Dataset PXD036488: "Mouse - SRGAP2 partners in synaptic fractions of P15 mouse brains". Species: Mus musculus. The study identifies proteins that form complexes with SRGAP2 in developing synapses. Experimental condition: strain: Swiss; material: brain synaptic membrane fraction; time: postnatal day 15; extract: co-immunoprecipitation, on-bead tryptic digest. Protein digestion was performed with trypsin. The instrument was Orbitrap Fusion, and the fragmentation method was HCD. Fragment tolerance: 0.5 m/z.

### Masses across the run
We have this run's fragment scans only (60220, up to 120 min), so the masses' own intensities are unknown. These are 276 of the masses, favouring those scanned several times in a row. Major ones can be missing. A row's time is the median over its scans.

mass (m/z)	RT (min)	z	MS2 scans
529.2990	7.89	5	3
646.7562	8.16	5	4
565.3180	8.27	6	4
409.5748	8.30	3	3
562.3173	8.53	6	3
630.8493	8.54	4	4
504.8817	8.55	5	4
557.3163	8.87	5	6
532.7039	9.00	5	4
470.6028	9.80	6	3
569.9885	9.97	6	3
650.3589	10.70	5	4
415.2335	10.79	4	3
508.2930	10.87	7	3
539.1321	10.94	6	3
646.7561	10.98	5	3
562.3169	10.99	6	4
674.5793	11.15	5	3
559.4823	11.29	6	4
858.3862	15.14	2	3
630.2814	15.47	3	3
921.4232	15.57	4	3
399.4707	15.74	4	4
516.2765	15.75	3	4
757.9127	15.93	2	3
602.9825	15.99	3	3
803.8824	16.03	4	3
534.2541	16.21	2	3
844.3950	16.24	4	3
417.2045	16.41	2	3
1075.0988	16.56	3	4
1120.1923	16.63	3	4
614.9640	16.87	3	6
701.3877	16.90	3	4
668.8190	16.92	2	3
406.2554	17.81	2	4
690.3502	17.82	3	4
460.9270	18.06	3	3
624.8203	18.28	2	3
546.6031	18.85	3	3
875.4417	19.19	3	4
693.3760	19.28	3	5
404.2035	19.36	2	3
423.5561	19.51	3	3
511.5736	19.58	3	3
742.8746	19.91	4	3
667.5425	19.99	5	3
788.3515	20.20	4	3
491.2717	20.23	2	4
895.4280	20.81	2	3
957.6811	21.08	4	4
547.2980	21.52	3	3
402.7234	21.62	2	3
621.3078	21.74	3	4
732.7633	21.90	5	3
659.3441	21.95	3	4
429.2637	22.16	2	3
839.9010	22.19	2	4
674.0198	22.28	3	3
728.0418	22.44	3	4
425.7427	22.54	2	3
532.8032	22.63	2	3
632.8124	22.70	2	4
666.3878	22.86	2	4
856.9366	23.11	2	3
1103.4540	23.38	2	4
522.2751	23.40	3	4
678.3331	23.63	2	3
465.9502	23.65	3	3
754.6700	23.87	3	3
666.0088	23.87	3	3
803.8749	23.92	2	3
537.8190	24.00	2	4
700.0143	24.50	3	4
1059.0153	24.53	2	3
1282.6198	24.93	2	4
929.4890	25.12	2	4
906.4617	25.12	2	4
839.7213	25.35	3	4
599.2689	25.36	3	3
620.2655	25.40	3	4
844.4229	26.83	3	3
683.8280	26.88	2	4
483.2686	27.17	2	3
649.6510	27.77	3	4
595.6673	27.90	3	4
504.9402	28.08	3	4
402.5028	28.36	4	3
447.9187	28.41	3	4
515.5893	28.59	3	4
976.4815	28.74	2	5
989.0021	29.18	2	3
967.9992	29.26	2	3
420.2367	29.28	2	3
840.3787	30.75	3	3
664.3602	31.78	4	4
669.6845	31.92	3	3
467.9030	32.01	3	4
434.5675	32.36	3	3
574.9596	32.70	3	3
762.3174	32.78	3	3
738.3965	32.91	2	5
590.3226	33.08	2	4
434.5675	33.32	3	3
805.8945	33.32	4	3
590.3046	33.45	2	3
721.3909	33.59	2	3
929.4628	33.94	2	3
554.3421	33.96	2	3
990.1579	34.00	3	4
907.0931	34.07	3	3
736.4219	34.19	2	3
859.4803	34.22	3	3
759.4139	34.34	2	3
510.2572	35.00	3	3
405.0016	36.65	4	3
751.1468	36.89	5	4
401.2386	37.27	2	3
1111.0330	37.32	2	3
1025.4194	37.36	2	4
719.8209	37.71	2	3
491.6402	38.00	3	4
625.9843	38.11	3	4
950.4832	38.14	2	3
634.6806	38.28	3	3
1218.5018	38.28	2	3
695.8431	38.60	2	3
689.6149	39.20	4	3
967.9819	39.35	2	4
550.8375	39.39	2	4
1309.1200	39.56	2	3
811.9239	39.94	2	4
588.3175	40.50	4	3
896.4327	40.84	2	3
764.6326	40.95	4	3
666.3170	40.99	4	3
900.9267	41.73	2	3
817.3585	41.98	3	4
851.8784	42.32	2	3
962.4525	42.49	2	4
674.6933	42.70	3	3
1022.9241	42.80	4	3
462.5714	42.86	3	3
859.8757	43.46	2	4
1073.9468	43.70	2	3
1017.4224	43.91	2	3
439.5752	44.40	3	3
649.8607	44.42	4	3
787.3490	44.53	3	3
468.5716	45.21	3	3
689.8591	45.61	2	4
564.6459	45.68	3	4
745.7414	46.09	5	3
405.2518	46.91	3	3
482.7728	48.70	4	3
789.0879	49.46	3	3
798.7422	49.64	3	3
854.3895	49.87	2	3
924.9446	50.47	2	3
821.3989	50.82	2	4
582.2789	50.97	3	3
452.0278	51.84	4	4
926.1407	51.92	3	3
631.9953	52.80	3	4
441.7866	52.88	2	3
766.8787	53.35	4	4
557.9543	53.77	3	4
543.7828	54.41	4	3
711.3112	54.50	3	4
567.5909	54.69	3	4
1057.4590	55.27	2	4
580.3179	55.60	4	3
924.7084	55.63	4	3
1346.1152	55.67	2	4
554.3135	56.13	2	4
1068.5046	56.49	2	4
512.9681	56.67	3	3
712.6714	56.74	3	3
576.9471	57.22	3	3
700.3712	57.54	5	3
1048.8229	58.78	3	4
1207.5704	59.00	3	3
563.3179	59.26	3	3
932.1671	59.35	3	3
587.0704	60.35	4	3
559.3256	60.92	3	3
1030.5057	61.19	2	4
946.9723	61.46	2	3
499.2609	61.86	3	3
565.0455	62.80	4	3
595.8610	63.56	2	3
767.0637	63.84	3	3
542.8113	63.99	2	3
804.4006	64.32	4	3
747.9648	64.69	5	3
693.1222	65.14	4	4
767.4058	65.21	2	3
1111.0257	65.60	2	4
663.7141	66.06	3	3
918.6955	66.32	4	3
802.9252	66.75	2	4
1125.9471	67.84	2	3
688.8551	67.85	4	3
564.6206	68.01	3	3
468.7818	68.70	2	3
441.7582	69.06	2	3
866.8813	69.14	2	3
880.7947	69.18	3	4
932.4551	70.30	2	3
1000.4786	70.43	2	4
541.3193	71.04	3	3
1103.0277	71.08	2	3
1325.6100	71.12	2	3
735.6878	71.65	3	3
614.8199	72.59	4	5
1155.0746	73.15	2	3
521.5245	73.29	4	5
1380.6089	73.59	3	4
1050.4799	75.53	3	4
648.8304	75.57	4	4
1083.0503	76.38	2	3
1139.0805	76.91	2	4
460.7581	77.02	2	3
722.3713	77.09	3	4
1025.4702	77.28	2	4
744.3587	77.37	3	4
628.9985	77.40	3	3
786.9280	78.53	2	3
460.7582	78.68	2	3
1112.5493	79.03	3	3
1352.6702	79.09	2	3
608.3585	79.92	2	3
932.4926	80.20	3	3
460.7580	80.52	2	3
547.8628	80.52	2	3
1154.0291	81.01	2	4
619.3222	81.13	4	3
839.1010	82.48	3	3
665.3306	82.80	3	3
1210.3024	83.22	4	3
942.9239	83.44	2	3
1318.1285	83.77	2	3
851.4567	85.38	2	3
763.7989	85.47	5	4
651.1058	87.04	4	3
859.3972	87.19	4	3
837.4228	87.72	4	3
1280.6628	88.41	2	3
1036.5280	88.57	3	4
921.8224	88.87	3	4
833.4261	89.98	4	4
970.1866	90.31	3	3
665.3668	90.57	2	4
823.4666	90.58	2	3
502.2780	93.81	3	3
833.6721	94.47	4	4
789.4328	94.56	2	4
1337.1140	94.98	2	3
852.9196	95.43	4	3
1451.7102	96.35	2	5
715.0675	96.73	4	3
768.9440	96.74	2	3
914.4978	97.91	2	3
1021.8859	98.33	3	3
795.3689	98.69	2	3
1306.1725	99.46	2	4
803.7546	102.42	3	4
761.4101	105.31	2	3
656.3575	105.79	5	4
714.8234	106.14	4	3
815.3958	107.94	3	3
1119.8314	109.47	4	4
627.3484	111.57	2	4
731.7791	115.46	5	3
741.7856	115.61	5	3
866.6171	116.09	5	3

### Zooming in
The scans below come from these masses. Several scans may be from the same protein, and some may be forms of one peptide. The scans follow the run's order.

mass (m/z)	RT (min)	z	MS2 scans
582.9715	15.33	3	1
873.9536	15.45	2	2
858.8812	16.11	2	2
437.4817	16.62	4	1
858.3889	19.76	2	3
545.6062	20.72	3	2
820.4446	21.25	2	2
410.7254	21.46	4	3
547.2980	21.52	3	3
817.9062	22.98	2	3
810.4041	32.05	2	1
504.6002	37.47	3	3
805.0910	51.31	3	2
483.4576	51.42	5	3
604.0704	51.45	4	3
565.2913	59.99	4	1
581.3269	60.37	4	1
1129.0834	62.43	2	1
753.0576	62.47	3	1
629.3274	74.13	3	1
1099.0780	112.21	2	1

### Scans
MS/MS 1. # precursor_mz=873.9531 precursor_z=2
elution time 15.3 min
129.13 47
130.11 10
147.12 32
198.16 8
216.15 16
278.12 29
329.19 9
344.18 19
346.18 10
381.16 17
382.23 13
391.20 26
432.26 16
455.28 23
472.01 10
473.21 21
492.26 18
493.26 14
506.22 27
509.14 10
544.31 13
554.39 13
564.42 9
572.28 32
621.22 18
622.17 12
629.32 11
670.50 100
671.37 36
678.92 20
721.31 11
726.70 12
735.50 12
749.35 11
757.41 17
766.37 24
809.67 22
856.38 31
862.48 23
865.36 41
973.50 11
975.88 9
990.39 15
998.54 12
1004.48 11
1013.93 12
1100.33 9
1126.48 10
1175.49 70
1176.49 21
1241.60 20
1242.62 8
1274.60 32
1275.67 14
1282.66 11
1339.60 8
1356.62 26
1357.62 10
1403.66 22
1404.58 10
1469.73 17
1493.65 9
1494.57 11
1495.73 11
Interpreted peaks: [(129.13, "y1-H2O"), (147.12, "y1"), (198.16, "b2-H2O"), (216.15, "b2"), (278.12, "y2"), (344.18, "b3"), (391.20, "y3"), (455.28, "b4-H2O"), (473.21, "b4"), (506.22, "y4"), (544.31, "a5"), (572.28, "b5"), (621.22, "y5"), (629.32, "b6"), (678.92, "b12++"), (735.50, "b13++"), (749.35, "y6"), (757.41, "b7"), (766.37, "y13++"), (862.48, "y7"), (865.36, "precursor-H2O++"), (990.39, "y8"), (998.54, "b9"), (1126.48, "b10"), (1175.49, "y10"), (1176.49, "y10 isotope"), (1241.60, "b11"), (1242.62, "b11 isotope"), (1274.60, "y11"), (1275.67, "y11 isotope"), (1339.60, "b12-NH3"), (1356.62, "b12"), (1357.62, "b12 isotope"), (1403.66, "y12"), (1404.58, "y12 isotope"), (1469.73, "b13")]
Rank 1: KSKEVGQQLQDDLMK, 99%
Protein: SLIT-ROBO Rho GTPase-activating protein 2 (Srgap2, Q91Z67)

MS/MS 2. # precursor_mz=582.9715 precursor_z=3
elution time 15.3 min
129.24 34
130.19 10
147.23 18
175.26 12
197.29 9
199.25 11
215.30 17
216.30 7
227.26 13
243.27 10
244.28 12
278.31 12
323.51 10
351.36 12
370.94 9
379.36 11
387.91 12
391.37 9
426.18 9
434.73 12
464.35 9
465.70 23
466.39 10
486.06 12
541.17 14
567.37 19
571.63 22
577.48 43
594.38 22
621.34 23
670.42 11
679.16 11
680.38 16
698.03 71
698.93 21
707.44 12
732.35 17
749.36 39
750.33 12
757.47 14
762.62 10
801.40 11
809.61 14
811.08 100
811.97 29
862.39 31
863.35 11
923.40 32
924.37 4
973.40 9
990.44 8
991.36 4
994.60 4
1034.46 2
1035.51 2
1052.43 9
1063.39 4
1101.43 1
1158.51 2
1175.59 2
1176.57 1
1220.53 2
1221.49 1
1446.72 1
The same neutral mass as scan 1, at another charge and at about the same time. Shared peaks include that scan's y1, y2, y3, y5, y6, y7, y8 and y10.
Interpreted peaks: [(129.24, "y1-H2O"), (147.23, "y1"), (278.31, "y2"), (379.36, "b7++"), (391.37, "y3"), (434.73, "b8-NH3++ or b8-H2O++"), (621.34, "y5"), (679.16, "b12++"), (732.35, "y6-NH3"), (749.36, "y6"), (750.33, "y6 isotope"), (757.47, "b7"), (862.39, "y7"), (863.35, "y7 isotope"), (990.44, "y8"), (991.36, "y8 isotope"), (1175.59, "y10"), (1176.57, "y10 isotope")]
Rank 1: KSKEVGQQLQDDLMK, 99%
Protein: SLIT-ROBO Rho GTPase-activating protein 2 (Srgap2, Q91Z67)

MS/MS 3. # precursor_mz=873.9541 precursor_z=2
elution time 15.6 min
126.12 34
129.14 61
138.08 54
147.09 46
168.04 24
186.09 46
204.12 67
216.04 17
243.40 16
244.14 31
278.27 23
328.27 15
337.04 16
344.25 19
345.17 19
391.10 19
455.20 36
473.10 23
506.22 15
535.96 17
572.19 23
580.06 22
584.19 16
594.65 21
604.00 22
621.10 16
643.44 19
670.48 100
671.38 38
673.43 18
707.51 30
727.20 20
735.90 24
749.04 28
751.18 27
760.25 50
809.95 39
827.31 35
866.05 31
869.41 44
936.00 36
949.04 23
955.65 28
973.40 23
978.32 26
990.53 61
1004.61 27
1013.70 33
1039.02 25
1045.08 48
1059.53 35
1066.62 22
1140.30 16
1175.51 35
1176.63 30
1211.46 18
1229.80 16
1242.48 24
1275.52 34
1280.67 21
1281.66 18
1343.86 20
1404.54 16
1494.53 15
The same neutral mass as scan 2, in a different charge state and at about the same time. The peaks in common include scan 2's y1, y2, y3, y5, y8 and y10.
Interpreted peaks: [(129.14, "y1-H2O"), (147.09, "y1"), (216.04, "b2"), (278.27, "y2"), (344.25, "b3"), (391.10, "y3"), (455.20, "b4-H2O"), (473.10, "b4"), (506.22, "y4"), (572.19, "b5"), (621.10, "y5"), (809.95, "y14++"), (973.40, "y8-NH3"), (990.53, "y8"), (1175.51, "y10"), (1176.63, "y10 isotope")]
Rank 1: KSKEVGQQLQDDLMK, 99%
Protein: SLIT-ROBO Rho GTPase-activating protein 2 (Srgap2, Q91Z67)

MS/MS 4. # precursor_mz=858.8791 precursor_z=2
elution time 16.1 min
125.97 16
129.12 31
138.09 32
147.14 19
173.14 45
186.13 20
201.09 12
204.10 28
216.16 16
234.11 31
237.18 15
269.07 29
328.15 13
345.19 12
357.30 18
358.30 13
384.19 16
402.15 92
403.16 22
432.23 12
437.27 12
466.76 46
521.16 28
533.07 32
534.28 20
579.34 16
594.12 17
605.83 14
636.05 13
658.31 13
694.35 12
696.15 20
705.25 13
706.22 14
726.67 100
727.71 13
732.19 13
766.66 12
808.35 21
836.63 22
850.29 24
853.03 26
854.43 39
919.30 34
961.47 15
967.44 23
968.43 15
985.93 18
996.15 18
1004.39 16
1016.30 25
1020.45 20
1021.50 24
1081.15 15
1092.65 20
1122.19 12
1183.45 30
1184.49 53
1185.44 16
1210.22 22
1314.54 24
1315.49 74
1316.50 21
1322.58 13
Interpreted peaks: [(129.12, "y1-H2O"), (147.14, "y1"), (216.16, "y2-H2O"), (234.11, "y2"), (237.18, "a2"), (345.19, "y3-H2O"), (384.19, "b3-H2O"), (402.15, "b3"), (403.16, "b3 isotope"), (521.16, "y5"), (533.07, "b4"), (658.31, "y12++"), (696.15, "b5"), (726.67, "y13++"), (808.35, "y14++"), (1004.39, "y10-NH3"), (1021.50, "y10"), (1184.49, "y11"), (1185.44, "y11 isotope"), (1315.49, "y12"), (1316.50, "y12 isotope")]
Rank 1: TYHMYNADSISAQ[Deamidated]SK, 95%
Protein: SLIT-ROBO Rho GTPase-activating protein 2 (Srgap2, Q91Z67)

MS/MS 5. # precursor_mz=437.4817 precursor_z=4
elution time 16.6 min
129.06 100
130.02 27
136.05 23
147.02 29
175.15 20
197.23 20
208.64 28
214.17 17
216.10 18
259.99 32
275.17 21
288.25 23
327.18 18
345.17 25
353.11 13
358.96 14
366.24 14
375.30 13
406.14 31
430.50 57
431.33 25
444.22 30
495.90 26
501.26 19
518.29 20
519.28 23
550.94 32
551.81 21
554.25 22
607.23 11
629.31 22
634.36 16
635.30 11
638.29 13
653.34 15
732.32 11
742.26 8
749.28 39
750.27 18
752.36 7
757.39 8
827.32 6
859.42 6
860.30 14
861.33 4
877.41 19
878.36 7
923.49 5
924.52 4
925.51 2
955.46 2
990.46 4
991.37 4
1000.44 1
Interpreted peaks: no ion series assigned
Rank 1: no reliable match

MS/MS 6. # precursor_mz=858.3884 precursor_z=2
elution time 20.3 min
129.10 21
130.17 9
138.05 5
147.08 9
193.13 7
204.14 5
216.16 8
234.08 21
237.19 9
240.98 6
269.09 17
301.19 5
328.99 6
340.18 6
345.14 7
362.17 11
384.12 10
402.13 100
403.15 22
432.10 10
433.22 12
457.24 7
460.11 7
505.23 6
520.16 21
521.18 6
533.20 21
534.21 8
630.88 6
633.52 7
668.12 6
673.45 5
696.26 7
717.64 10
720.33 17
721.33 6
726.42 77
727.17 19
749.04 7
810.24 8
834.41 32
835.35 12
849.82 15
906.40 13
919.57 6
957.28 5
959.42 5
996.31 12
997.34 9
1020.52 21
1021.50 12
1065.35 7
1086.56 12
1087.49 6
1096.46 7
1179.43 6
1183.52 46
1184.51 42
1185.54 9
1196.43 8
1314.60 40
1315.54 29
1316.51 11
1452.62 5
Relative to scan 4, this peptide measures about 0.98 Da lighter. Recurring here: scan 4's b3, b4, b5, y1, y2 and y13++.
Interpreted peaks: [(129.10, "y1-H2O"), (147.08, "y1"), (216.16, "y2-H2O"), (234.08, "y2"), (237.19, "a2"), (345.14, "y3-NH3"), (362.17, "y3"), (384.12, "b3-H2O"), (402.13, "b3"), (403.15, "b3 isotope"), (433.22, "y4"), (505.23, "a4"), (520.16, "y5"), (521.18, "y5 isotope"), (533.20, "b4"), (534.21, "b4 isotope"), (668.12, "a5"), (696.26, "b5"), (720.33, "y7"), (721.33, "y7 isotope"), (726.42, "y13++"), (810.24, "b6"), (835.35, "y8"), (906.40, "y9"), (996.31, "b8"), (997.34, "b8 isotope"), (1020.52, "y10"), (1021.50, "y10 isotope"), (1065.35, "b9-H2O"), (1179.43, "b10-NH3"), (1183.52, "y11"), (1184.51, "y11 isotope"), (1196.43, "b10"), (1314.60, "y12"), (1315.54, "y12 isotope")]
Rank 1: TYHMYNADSISAQSK, 99%
Protein: SLIT-ROBO Rho GTPase-activating protein 2 (Srgap2, Q91Z67)

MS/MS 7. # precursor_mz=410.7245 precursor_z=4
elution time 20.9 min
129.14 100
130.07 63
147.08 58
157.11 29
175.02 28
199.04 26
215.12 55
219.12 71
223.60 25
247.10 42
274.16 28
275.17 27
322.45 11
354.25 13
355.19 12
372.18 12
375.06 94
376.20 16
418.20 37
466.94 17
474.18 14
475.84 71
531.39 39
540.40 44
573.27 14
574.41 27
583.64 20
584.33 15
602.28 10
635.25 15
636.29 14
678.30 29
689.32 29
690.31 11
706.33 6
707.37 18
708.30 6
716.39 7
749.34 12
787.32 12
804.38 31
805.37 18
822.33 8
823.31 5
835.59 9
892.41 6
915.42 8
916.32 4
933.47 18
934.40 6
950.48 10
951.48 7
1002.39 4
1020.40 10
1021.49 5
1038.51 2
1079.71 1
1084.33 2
Interpreted peaks: [(129.14, "y1-H2O"), (147.08, "y1"), (219.12, "a2"), (247.10, "b2"), (275.17, "y2"), (375.06, "b3 or y6++"), (418.20, "y7++"), (474.18, "b4"), (475.84, "y8++"), (531.39, "y9-H2O++"), (540.40, "y9++"), (583.64, "y10++"), (787.32, "b7-H2O"), (835.59, "y7"), (892.41, "b8"), (933.47, "y8-NH3"), (934.40, "y8-NH3 isotope"), (950.48, "y8"), (951.48, "y8 isotope")]
Rank 1: FVQVSEDSGRLFKK, 99%
Protein: SLIT-ROBO Rho GTPase-activating protein 2 (Srgap2, Q91Z67)

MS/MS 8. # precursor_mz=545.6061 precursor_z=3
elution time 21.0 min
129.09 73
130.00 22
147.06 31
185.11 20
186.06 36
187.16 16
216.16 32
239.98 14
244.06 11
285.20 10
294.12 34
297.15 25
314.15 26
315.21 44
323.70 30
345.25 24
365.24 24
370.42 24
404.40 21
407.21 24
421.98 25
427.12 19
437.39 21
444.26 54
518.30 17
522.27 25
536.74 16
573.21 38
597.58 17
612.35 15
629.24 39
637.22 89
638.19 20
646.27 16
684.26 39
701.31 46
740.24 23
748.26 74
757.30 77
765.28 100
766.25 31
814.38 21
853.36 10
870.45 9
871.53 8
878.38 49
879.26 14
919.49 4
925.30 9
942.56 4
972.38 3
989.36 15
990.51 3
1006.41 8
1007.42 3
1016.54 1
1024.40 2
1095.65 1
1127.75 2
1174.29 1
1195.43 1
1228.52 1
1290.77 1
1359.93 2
Compared with scan 1, the neutral mass is about 112.10 Da lighter. Recurring here: that scan's y1. Shifted by that mass: scan 1's y6 to 637.22 (y5 here), y8 to 878.38 (y7 here).
Interpreted peaks: [(129.09, "y1-H2O"), (147.06, "y1"), (216.16, "b2"), (294.12, "y2"), (315.21, "b6++"), (345.25, "b3"), (370.42, "b7-H2O++"), (407.21, "y3"), (444.26, "b4"), (522.27, "y4"), (612.35, "b6-NH3"), (629.24, "b6"), (637.22, "y5"), (638.19, "y5 isotope"), (646.27, "y11++"), (748.26, "y6-NH3"), (757.30, "b7"), (765.28, "y6"), (766.25, "y6 isotope"), (853.36, "b8-NH3"), (870.45, "b8"), (878.38, "y7"), (879.26, "y7 isotope"), (1006.41, "y8"), (1007.42, "y8 isotope"), (1228.52, "b11")]
Rank 1: SKEVGQQLQDDLM[Oxidation]K, 99%
Protein: SLIT-ROBO Rho GTPase-activating protein 2 (Srgap2, Q91Z67)

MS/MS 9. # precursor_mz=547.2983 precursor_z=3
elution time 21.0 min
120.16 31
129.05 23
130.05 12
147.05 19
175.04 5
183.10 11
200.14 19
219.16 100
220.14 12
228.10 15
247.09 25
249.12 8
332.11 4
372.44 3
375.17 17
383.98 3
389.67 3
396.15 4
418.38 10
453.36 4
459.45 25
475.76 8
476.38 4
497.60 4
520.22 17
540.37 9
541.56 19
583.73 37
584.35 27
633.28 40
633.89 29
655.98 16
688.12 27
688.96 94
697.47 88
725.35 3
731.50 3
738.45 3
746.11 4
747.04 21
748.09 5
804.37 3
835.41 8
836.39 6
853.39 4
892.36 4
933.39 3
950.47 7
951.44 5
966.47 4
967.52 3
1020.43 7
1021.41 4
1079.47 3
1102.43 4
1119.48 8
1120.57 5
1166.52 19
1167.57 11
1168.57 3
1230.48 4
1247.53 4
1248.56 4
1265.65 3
The same neutral mass as scan 7, at another charge and at about the same time. Recurring here: scan 7's b2, b8, y1, y7, y7++, y8, y9++ and y10++.
Interpreted peaks: [(120.16, "F immonium"), (129.05, "y1-H2O"), (147.05, "y1"), (219.16, "a2"), (247.09, "b2"), (375.17, "b3"), (389.67, "y10+++"), (418.38, "y7++"), (540.37, "y9++"), (541.56, "precursor-H2O+++"), (583.73, "y10++"), (633.28, "y11++"), (697.47, "y12++"), (731.50, "y6-NH3"), (747.04, "y13++"), (835.41, "y7"), (892.36, "b8"), (950.47, "y8"), (951.44, "y8 isotope"), (1079.47, "y9"), (1166.52, "y10"), (1167.57, "y10 isotope"), (1265.65, "y11")]
Rank 1: FVQVSEDSGRLFKK, 99%
Protein: SLIT-ROBO Rho GTPase-activating protein 2 (Srgap2, Q91Z67)

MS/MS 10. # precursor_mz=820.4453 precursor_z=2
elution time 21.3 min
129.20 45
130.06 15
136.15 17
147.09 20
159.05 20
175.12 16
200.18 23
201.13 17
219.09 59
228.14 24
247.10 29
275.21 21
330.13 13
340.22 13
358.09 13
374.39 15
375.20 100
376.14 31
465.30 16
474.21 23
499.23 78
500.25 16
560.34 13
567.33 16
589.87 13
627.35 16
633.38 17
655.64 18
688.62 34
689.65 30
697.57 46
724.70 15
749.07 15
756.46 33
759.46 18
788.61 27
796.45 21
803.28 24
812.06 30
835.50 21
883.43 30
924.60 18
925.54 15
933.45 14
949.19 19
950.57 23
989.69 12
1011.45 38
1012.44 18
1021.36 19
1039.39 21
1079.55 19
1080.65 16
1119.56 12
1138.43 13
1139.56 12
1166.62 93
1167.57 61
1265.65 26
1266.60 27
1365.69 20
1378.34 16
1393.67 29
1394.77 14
Same neutral mass as scan 9, in a different charge state and at about the same time. Recurring here: that scan's y1, y7, y8, y9, y10, y11, y11++ and y12++.
Interpreted peaks: [(129.20, "y1-H2O or y2-H2O++"), (147.09, "y1"), (219.09, "a2"), (247.10, "b2"), (275.21, "y2"), (358.09, "b3-NH3"), (375.20, "b3"), (376.14, "b3 isotope"), (474.21, "b4"), (633.38, "y11++"), (697.57, "y12++"), (835.50, "y7"), (933.45, "y8-NH3"), (950.57, "y8"), (1079.55, "y9"), (1080.65, "y9 isotope"), (1166.62, "y10"), (1167.57, "y10 isotope"), (1265.65, "y11"), (1365.69, "b12"), (1393.67, "y12"), (1394.77, "y12 isotope")]
Rank 1: FVQVSEDSGRLFKK, 99%
Protein: SLIT-ROBO Rho GTPase-activating protein 2 (Srgap2, Q91Z67)

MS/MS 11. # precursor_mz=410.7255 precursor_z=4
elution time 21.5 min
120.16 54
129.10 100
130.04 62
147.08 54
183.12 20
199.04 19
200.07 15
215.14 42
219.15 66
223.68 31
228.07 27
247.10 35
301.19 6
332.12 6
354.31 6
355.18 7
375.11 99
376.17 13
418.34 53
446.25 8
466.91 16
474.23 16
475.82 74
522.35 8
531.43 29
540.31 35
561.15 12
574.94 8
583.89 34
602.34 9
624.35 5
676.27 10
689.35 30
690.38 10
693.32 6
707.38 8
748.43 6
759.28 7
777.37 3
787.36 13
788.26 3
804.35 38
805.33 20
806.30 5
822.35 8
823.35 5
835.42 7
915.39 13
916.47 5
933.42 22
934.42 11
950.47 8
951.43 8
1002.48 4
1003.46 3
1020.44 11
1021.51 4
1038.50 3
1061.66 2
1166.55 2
Same neutral mass as scan 9, at another charge and at about the same time. The peaks in common include that scan's b3, y1, y7, y7++, y8, y9++, y10 and y10++.
Interpreted peaks: [(120.16, "F immonium"), (129.10, "y1-H2O"), (147.08, "y1"), (219.15, "a2"), (247.10, "b2"), (375.11, "b3"), (376.17, "b3 isotope"), (418.34, "y7++"), (446.25, "a4"), (466.91, "y8-H2O++ or b9-NH3++"), (474.23, "b4"), (475.82, "y8++"), (531.43, "y9-H2O++"), (540.31, "y9++"), (561.15, "b5"), (574.94, "y10-H2O++"), (583.89, "y10++"), (624.35, "y11-H2O++"), (748.43, "y6"), (787.36, "b7-H2O"), (835.42, "y7"), (950.47, "y8"), (1166.55, "y10")]
Rank 1: FVQVSEDSGRLFKK, 99%
Protein: SLIT-ROBO Rho GTPase-activating protein 2 (Srgap2, Q91Z67)

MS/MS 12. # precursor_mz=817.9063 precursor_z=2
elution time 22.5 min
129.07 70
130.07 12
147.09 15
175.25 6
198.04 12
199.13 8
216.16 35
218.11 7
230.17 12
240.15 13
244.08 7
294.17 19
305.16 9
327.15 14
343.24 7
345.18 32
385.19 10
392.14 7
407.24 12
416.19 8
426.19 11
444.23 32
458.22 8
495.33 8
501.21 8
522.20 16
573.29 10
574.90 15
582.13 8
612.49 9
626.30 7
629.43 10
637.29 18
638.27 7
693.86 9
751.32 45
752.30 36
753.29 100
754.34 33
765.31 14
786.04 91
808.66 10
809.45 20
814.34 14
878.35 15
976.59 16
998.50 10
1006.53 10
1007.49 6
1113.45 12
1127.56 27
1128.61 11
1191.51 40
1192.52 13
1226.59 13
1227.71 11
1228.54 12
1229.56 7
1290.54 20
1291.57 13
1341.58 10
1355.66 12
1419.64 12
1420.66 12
Same neutral mass as scan 8, at another charge. Shared peaks include scan 8's y1, y2, y3, y4, y5, y6, y7 and y8.
Interpreted peaks: [(129.07, "y1-H2O"), (147.09, "y1"), (198.04, "b2-H2O"), (216.16, "b2"), (294.17, "y2"), (327.15, "b3-H2O"), (345.18, "b3"), (407.24, "y3"), (416.19, "a4"), (426.19, "b4-H2O"), (444.23, "b4"), (501.21, "b5"), (522.20, "y4"), (629.43, "b6"), (637.29, "y5"), (638.27, "y5 isotope"), (765.31, "y6"), (878.35, "y7"), (998.50, "b9"), (1006.53, "y8"), (1007.49, "y8 isotope"), (1113.45, "b10"), (1191.51, "y10"), (1192.52, "y10 isotope"), (1228.54, "b11"), (1229.56, "b11 isotope"), (1290.54, "y11"), (1291.57, "y11 isotope"), (1341.58, "b12"), (1419.64, "y12"), (1420.66, "y12 isotope")]
Rank 1: SKEVGQQLQDDLM[Oxidation]K, 99%
Protein: SLIT-ROBO Rho GTPase-activating protein 2 (Srgap2, Q91Z67)

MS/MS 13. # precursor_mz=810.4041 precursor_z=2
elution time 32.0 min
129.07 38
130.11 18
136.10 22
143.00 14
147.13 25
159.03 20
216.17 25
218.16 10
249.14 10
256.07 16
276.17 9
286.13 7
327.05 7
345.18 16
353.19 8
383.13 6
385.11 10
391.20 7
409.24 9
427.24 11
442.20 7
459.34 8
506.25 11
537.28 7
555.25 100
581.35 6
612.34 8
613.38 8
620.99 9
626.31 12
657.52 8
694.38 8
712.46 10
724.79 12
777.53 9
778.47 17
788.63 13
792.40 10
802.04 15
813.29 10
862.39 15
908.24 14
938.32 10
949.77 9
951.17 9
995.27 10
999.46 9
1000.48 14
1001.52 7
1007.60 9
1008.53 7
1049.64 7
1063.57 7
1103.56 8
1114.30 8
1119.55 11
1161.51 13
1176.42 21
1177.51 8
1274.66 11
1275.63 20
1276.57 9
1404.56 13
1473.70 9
Against scan 8, this peptide measures about 15.00 Da lighter. Shared peaks include scan 8's b2, b3 and y1.
Interpreted peaks: [(129.07, "y1-H2O"), (147.13, "y1"), (216.17, "b2"), (327.05, "b3-H2O"), (345.18, "b3"), (391.20, "y3"), (427.24, "b4-NH3"), (506.25, "y4"), (612.34, "b6-H2O"), (862.39, "y7"), (999.46, "b9"), (1119.55, "y9"), (1176.42, "y10"), (1177.51, "y10 isotope"), (1275.63, "y11"), (1276.57, "y11 isotope"), (1404.56, "y12"), (1473.70, "b13")]
Rank 1: SKEVGQ[Deamidated]QLQDDLMK, 70% / SKEVGQQ[Deamidated]LQDDLMK, 25%
The peaks do not settle the modification site.
Protein: SLIT-ROBO Rho GTPase-activating protein 2 (Srgap2, Q91Z67)

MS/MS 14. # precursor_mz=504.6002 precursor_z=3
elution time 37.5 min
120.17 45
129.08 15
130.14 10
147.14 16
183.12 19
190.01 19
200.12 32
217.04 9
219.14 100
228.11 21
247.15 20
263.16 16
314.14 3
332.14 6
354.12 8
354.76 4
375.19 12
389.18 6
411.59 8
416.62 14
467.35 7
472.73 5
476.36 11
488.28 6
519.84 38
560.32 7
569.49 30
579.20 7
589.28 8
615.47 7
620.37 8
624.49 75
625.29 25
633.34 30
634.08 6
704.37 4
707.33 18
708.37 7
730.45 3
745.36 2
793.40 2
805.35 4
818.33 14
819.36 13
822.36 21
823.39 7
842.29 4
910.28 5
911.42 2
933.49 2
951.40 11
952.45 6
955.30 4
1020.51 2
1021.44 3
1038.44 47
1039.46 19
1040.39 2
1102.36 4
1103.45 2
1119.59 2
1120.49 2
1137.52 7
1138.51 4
Compared with scan 7, this peptide measures about 128.09 Da lighter. Recurring here: scan 7's b2 and y1. Moved by the same mass, divided by the ion's charge: that scan's y7 to 707.33 (y6 here), y7++ to 354.12 (y6++ here), y8 to 822.36 (y7 here), y8++ to 411.59 (y7++ here), y9++ to 476.36 (y8++ here).
Interpreted peaks: [(120.17, "F immonium"), (129.08, "y1-H2O"), (147.14, "y1"), (219.14, "a2"), (247.15, "b2"), (354.12, "y6++"), (375.19, "b3"), (389.18, "y3-H2O"), (411.59, "y7++"), (476.36, "y8++"), (519.84, "y9++"), (560.32, "y10-H2O++"), (569.49, "y10++"), (620.37, "y5"), (624.49, "y11-H2O++"), (633.34, "y11++"), (707.33, "y6"), (708.37, "y6 isotope"), (822.36, "y7"), (823.39, "y7 isotope"), (951.40, "y8"), (952.45, "y8 isotope"), (1021.44, "y9-NH3"), (1038.44, "y9"), (1039.46, "y9 isotope"), (1137.52, "y10"), (1138.51, "y10 isotope")]
Rank 1: FVQVSEDSGRLFK, 99%
Protein: SLIT-ROBO Rho GTPase-activating protein 2 (Srgap2, Q91Z67)

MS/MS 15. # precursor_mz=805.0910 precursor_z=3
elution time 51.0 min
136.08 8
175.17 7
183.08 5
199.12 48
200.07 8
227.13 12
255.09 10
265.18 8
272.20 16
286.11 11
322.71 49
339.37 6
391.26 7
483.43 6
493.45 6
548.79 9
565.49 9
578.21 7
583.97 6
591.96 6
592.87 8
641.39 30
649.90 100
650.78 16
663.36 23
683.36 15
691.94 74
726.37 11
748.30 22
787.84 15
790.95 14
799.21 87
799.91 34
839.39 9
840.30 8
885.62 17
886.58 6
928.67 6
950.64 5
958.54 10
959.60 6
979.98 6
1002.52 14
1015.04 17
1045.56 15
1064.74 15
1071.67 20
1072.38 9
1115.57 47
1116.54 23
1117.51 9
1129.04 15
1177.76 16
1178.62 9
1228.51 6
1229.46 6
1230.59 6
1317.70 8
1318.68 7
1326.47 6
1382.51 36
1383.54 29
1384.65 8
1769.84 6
Interpreted peaks: [(136.08, "Y immonium"), (175.17, "y1"), (255.09, "y2-NH3"), (265.18, "b4++"), (272.20, "y2"), (286.11, "b2"), (322.71, "b5++"), (391.26, "b6++"), (548.79, "b9++"), (649.90, "b11++"), (726.37, "y6"), (787.84, "b13++"), (799.21, "precursor-H2O+++"), (839.39, "y7"), (885.62, "y15++"), (958.54, "b16++"), (1002.52, "y8"), (1015.04, "b17++"), (1064.74, "y18++"), (1071.67, "b18++"), (1115.57, "y9"), (1116.54, "y9 isotope"), (1129.04, "y19++"), (1317.70, "y11"), (1318.68, "y11 isotope"), (1769.84, "y15")]
Rank 1: RESRDHTTLSDIYLNNIIPR, 99%
Protein: SLIT-ROBO Rho GTPase-activating protein 2 (Srgap2, Q91Z67)

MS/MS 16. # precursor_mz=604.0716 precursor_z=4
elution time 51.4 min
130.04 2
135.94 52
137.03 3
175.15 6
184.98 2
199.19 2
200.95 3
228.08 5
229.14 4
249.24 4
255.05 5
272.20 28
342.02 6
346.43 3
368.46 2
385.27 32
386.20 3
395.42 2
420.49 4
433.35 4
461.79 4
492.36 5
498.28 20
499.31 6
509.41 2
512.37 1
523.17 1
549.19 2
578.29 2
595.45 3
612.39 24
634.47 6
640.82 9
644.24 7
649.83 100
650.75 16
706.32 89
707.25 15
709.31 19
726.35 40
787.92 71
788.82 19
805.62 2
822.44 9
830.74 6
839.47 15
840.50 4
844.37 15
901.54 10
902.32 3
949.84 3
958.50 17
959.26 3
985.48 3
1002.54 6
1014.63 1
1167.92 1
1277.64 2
The same neutral mass as scan 15, at another charge and at about the same time. Shared peaks include that scan's b11++, b13++, b16++, y1, y2, y6, y7 and y8.
Interpreted peaks: [(135.94, "Y immonium"), (175.15, "y1"), (255.05, "y2-NH3"), (272.20, "y2"), (385.27, "y3"), (386.20, "y3 isotope"), (420.49, "y7++"), (492.36, "b8++"), (498.28, "y4"), (499.31, "y4 isotope"), (612.39, "y5"), (640.82, "b11-H2O++"), (644.24, "b5"), (649.83, "b11++"), (706.32, "b12++"), (726.35, "y6"), (787.92, "b13++"), (822.44, "y7-NH3"), (839.47, "y7"), (840.50, "y7 isotope"), (844.37, "b14++"), (901.54, "b15++"), (958.50, "b16++"), (985.48, "y8-NH3"), (1002.54, "y8")]
Rank 1: RESRDHTTLSDIYLNNIIPR, 99%
Protein: SLIT-ROBO Rho GTPase-activating protein 2 (Srgap2, Q91Z67)

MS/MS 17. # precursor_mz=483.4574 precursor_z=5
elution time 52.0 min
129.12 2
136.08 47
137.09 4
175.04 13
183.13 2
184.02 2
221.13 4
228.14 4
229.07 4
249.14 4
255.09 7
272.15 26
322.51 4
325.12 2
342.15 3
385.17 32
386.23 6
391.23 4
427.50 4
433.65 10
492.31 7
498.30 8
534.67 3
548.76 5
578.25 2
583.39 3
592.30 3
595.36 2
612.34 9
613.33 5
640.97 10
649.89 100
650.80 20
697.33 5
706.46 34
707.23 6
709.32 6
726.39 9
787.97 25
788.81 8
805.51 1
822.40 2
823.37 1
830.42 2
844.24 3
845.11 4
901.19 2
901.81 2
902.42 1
Same neutral mass as scan 15, at another charge. Recurring here: scan 15's b6++, b9++, b11++, b13++, y1, y2 and y6.
Interpreted peaks: [(129.12, "a1"), (136.08, "Y immonium"), (175.04, "y1"), (255.09, "y2-NH3"), (272.15, "y2"), (385.17, "y3"), (386.23, "y3 isotope"), (391.23, "b6++"), (433.65, "b11+++"), (492.31, "b8++"), (498.30, "y4"), (548.76, "b9++"), (592.30, "b10++"), (595.36, "y5-NH3"), (612.34, "y5"), (613.33, "y5 isotope"), (640.97, "b11-H2O++"), (649.89, "b11++"), (697.33, "b12-H2O++"), (706.46, "b12++"), (726.39, "y6"), (787.97, "b13++"), (822.40, "y7-NH3"), (823.37, "y7-NH3 isotope")]
Rank 1: RESRDHTTLSDIYLNNIIPR, 99%
Protein: SLIT-ROBO Rho GTPase-activating protein 2 (Srgap2, Q91Z67)

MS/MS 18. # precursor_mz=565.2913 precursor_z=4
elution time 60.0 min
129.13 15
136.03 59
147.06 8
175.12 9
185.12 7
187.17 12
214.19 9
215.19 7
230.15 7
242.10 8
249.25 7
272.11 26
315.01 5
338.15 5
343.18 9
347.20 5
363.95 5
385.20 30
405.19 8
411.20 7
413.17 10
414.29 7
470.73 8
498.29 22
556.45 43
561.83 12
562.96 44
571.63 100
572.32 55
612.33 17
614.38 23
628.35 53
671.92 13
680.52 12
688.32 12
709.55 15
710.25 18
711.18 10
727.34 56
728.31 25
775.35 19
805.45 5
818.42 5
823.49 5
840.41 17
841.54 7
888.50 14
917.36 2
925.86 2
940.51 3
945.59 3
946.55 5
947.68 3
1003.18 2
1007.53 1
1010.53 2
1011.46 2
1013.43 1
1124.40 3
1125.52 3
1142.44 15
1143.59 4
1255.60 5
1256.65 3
Relative to scan 17, this peptide measures about 155.11 Da lighter. Recurring here: scan 17's y1, y2, y3, y4 and y5. Moved by the same mass, divided by the ion's charge: scan 17's b9++ to 470.73 (b8++ here).
Interpreted peaks: [(136.03, "Y immonium"), (175.12, "y1"), (187.17, "b3++"), (272.11, "y2"), (343.18, "b9+++"), (385.20, "y3"), (470.73, "b8++"), (498.29, "y4"), (562.96, "b10-H2O++"), (571.63, "b10++"), (612.33, "y5"), (628.35, "b11++"), (727.34, "y6"), (728.31, "y6 isotope"), (823.49, "y7-NH3"), (840.41, "y7"), (841.54, "y7 isotope"), (940.51, "b8"), (1124.40, "b10-H2O"), (1125.52, "b10-NH3"), (1142.44, "b10"), (1143.59, "b10 isotope"), (1255.60, "b11"), (1256.65, "b11 isotope")]
Rank 1: ESRDHTTLSDIYLN[Deamidated]NIIPR, 85% / ESRDHTTLSDIYLNN[Deamidated]IIPR, 15%
The peaks do not settle the modification site.
Protein: SLIT-ROBO Rho GTPase-activating protein 2 (Srgap2, Q91Z67)

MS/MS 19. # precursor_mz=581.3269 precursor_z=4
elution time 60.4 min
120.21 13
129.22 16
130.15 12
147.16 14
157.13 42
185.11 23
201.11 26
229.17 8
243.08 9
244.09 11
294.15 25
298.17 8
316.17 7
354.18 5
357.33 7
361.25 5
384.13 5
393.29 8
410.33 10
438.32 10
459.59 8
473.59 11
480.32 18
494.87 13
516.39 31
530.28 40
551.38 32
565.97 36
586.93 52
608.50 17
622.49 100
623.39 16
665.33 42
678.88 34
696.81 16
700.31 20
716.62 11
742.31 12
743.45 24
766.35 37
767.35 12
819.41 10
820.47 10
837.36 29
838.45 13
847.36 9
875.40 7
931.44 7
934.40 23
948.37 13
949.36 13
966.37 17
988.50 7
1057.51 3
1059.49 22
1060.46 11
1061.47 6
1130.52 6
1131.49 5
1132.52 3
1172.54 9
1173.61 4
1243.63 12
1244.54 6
Interpreted peaks: [(120.21, "F immonium"), (147.16, "y1"), (157.13, "a2 or b3++"), (185.11, "b2"), (294.15, "y2"), (384.13, "b4"), (393.29, "y3"), (473.59, "b8++"), (480.32, "y4"), (530.28, "b9++"), (551.38, "y5"), (586.93, "b10++"), (622.49, "b11++"), (665.33, "y6"), (678.88, "b12++"), (743.45, "b13++"), (766.35, "y7"), (767.35, "y7 isotope"), (819.41, "y8-H2O"), (820.47, "b15-H2O++ or y8-NH3"), (837.36, "y8"), (838.45, "y8 isotope"), (948.37, "y9-H2O"), (966.37, "y9"), (1059.49, "b9"), (1060.46, "b9 isotope"), (1172.54, "b10"), (1173.61, "b10 isotope"), (1243.63, "b11"), (1244.54, "b11 isotope")]
Rank 1: AIKARNEYLLALEATNASVFK, 99%
Protein: SLIT-ROBO Rho GTPase-activating protein 2 (Srgap2, Q91Z67)

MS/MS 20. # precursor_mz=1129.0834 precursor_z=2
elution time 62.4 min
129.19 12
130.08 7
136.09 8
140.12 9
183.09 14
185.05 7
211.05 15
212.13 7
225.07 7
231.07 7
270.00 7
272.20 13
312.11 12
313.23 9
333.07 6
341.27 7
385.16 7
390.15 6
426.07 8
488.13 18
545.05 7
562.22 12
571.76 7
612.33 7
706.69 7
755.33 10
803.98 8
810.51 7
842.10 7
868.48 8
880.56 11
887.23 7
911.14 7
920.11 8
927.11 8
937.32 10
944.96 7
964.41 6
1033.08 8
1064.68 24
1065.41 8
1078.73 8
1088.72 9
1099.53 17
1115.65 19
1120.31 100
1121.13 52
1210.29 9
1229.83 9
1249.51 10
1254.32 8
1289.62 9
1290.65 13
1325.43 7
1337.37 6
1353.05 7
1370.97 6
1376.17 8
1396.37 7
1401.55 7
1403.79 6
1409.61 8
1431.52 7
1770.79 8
Against scan 18, the neutral mass is about 0.98 Da lighter. Recurring here: that scan's b10++, y2, y3 and y5.
Interpreted peaks: [(136.09, "Y immonium"), (272.20, "y2"), (385.16, "y3"), (488.13, "b4"), (571.76, "b10++"), (612.33, "y5"), (810.51, "b7-NH3"), (880.56, "b15++"), (1064.68, "y18++"), (1115.65, "y9"), (1120.31, "precursor-H2O++"), (1401.55, "b12-NH3")]
Rank 1: ESRDHTTLSDIYLNNIIPR, 90%
Protein: SLIT-ROBO Rho GTPase-activating protein 2 (Srgap2, Q91Z67)

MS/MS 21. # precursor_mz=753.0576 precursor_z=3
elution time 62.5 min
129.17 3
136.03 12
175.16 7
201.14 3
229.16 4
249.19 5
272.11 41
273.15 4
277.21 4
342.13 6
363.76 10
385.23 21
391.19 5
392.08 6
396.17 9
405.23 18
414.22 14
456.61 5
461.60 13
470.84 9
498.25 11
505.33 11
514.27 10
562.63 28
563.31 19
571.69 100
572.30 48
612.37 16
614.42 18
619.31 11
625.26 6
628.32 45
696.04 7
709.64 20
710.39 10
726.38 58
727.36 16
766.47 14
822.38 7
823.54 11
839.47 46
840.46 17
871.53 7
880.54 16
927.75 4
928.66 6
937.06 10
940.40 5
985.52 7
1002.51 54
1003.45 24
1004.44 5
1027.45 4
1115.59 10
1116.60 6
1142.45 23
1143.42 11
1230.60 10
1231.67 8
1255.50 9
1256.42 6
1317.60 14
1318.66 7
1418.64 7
The same neutral mass as scan 20, at another charge and at about the same time. Recurring here: scan 20's b10++, b15++, y2, y3, y5 and y9.
Interpreted peaks: [(136.03, "Y immonium"), (175.16, "y1"), (272.11, "y2"), (363.76, "b6++ or y6++"), (385.23, "y3"), (414.22, "b7++"), (470.84, "b8++"), (498.25, "y4"), (514.27, "b9++"), (562.63, "b10-H2O++"), (571.69, "b10++"), (612.37, "y5"), (625.26, "b5"), (628.32, "b11++"), (709.64, "b12++"), (726.38, "y6"), (727.36, "y6 isotope"), (766.47, "b13++ or y13++"), (822.38, "y7-NH3"), (823.54, "b14++"), (839.47, "y7"), (840.46, "y7 isotope"), (871.53, "b15-H2O++"), (880.54, "b15++"), (937.06, "b16++"), (940.40, "b8"), (985.52, "y8-NH3"), (1002.51, "y8"), (1003.45, "y8 isotope"), (1027.45, "b9"), (1115.59, "y9"), (1116.60, "y9 isotope"), (1142.45, "b10"), (1143.42, "b10 isotope"), (1230.60, "y10"), (1231.67, "y10 isotope"), (1255.50, "b11"), (1256.42, "b11 isotope"), (1317.60, "y11"), (1318.66, "y11 isotope"), (1418.64, "b12")]
Rank 1: ESRDHTTLSDIYLNNIIPR, 99%
Protein: SLIT-ROBO Rho GTPase-activating protein 2 (Srgap2, Q91Z67)

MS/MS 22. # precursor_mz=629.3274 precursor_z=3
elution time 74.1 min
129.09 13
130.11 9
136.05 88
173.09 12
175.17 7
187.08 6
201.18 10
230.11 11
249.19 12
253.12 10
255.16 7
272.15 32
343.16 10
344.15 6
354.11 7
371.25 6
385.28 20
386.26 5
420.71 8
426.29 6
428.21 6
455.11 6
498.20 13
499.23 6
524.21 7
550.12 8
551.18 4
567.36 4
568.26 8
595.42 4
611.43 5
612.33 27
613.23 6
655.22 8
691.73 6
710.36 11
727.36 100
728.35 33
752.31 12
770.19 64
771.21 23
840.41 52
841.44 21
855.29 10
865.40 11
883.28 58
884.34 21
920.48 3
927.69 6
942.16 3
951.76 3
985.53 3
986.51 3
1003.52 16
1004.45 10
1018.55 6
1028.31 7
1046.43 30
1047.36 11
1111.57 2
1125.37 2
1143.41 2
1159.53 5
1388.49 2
Compared with scan 18, this peptide measures about 372.18 Da lighter. The peaks in common include that scan's y1, y2, y3, y4, y5, y6 and y7. Moved by the same mass: that scan's b8 to 568.26 (b5 here), b10 to 770.19 (b7 here), b11 to 883.28 (b8 here).
Interpreted peaks: [(136.05, "Y immonium"), (175.17, "y1"), (253.12, "b2"), (255.16, "y2-NH3"), (272.15, "y2"), (354.11, "b3"), (385.28, "y3"), (386.26, "y3 isotope"), (420.71, "y7++"), (455.11, "b4"), (498.20, "y4"), (524.21, "b9++"), (568.26, "b5"), (612.33, "y5"), (613.23, "y5 isotope"), (655.22, "b6"), (710.36, "y6-NH3"), (727.36, "y6"), (728.35, "y6 isotope"), (752.31, "b7-H2O"), (770.19, "b7"), (771.21, "b7 isotope"), (840.41, "y7"), (841.44, "y7 isotope"), (865.40, "b8-H2O"), (883.28, "b8"), (884.34, "b8 isotope"), (1003.52, "y8"), (1004.45, "y8 isotope"), (1046.43, "b9"), (1047.36, "b9 isotope"), (1159.53, "b10"), (1388.49, "b12")]
Rank 1: DHTTLSDIYLN[Deamidated]NIIPR, 70% / DHTTLSDIYLNN[Deamidated]IIPR, 25%
The peaks do not settle the modification site.
Protein: SLIT-ROBO Rho GTPase-activating protein 2 (Srgap2, Q91Z67)

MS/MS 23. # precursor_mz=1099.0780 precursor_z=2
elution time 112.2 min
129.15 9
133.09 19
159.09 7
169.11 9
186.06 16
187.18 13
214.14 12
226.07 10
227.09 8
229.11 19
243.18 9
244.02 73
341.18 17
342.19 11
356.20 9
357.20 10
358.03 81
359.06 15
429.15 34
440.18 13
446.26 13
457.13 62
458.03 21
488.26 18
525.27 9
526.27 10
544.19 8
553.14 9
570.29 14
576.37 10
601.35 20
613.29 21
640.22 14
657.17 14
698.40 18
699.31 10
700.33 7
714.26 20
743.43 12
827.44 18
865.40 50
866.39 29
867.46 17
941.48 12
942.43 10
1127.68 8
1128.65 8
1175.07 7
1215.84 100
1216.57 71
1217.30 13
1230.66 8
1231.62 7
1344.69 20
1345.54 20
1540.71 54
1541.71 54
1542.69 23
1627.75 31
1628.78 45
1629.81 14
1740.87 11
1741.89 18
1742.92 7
Interpreted peaks: [(159.09, "W immonium"), (226.07, "b2-H2O"), (229.11, "y2-NH3"), (244.02, "b2"), (341.18, "b3-NH3"), (356.20, "y3-H2O"), (357.20, "y3-NH3"), (358.03, "b3"), (359.06, "b3 isotope"), (429.15, "a4"), (440.18, "b4-NH3"), (457.13, "b4"), (458.03, "b4 isotope"), (488.26, "y4"), (553.14, "b5-NH3"), (570.29, "b5"), (601.35, "y5"), (640.22, "b6-NH3"), (657.17, "b6"), (714.26, "y6"), (827.44, "y7"), (941.48, "y8"), (1127.68, "y9"), (1230.66, "y10"), (1231.62, "y10 isotope"), (1344.69, "y11"), (1345.54, "y11 isotope"), (1540.71, "y13"), (1541.71, "y13 isotope"), (1627.75, "y14"), (1740.87, "y15")]
Rank 1: DQNVLSPVNCWNLLLNQVK, 99%
Protein: SLIT-ROBO Rho GTPase-activating protein 2 (Srgap2, Q91Z67)

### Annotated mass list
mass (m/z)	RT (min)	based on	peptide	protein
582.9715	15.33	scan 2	KSKEVGQQLQDDLMK	Srgap2
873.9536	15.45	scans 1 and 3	KSKEVGQQLQDDLMK	Srgap2
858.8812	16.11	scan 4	TYHMYNADSISAQ[Deamidated]SK	Srgap2
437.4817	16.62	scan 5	unlabelled	-
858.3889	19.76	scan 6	TYHMYNADSISAQSK	Srgap2
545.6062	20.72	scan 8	SKEVGQQLQDDLM[Oxidation]K	Srgap2
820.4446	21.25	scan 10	FVQVSEDSGRLFKK	Srgap2
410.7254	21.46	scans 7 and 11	FVQVSEDSGRLFKK	Srgap2
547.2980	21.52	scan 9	FVQVSEDSGRLFKK	Srgap2
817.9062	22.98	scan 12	SKEVGQQLQDDLM[Oxidation]K	Srgap2
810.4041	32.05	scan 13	SKEVGQ[Deamidated]QLQDDLMK (site uncertain)	Srgap2
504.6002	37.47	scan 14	FVQVSEDSGRLFK	Srgap2
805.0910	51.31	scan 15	RESRDHTTLSDIYLNNIIPR	Srgap2
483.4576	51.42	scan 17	RESRDHTTLSDIYLNNIIPR	Srgap2
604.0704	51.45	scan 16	RESRDHTTLSDIYLNNIIPR	Srgap2
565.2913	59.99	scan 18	ESRDHTTLSDIYLN[Deamidated]NIIPR (site uncertain)	Srgap2
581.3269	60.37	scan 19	AIKARNEYLLALEATNASVFK	Srgap2
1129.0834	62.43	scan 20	ESRDHTTLSDIYLNNIIPR	Srgap2
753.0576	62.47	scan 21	ESRDHTTLSDIYLNNIIPR	Srgap2
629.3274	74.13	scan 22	DHTTLSDIYLN[Deamidated]NIIPR (site uncertain)	Srgap2
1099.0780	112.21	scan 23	DQNVLSPVNCWNLLLNQVK	Srgap2

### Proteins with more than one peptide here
- Scans 1, 2, 3, 4, 6, 7, 8, 9, 10, 11, 12, 13, 14, 15, 16, 17, 18, 19, 20, 21, 22 and 23: 10 peptides of SLIT-ROBO Rho GTPase-activating protein 2 (Srgap2, Q91Z67). These scans cover residues 89-155, 166-180 and 246-266 of its 1071 residues.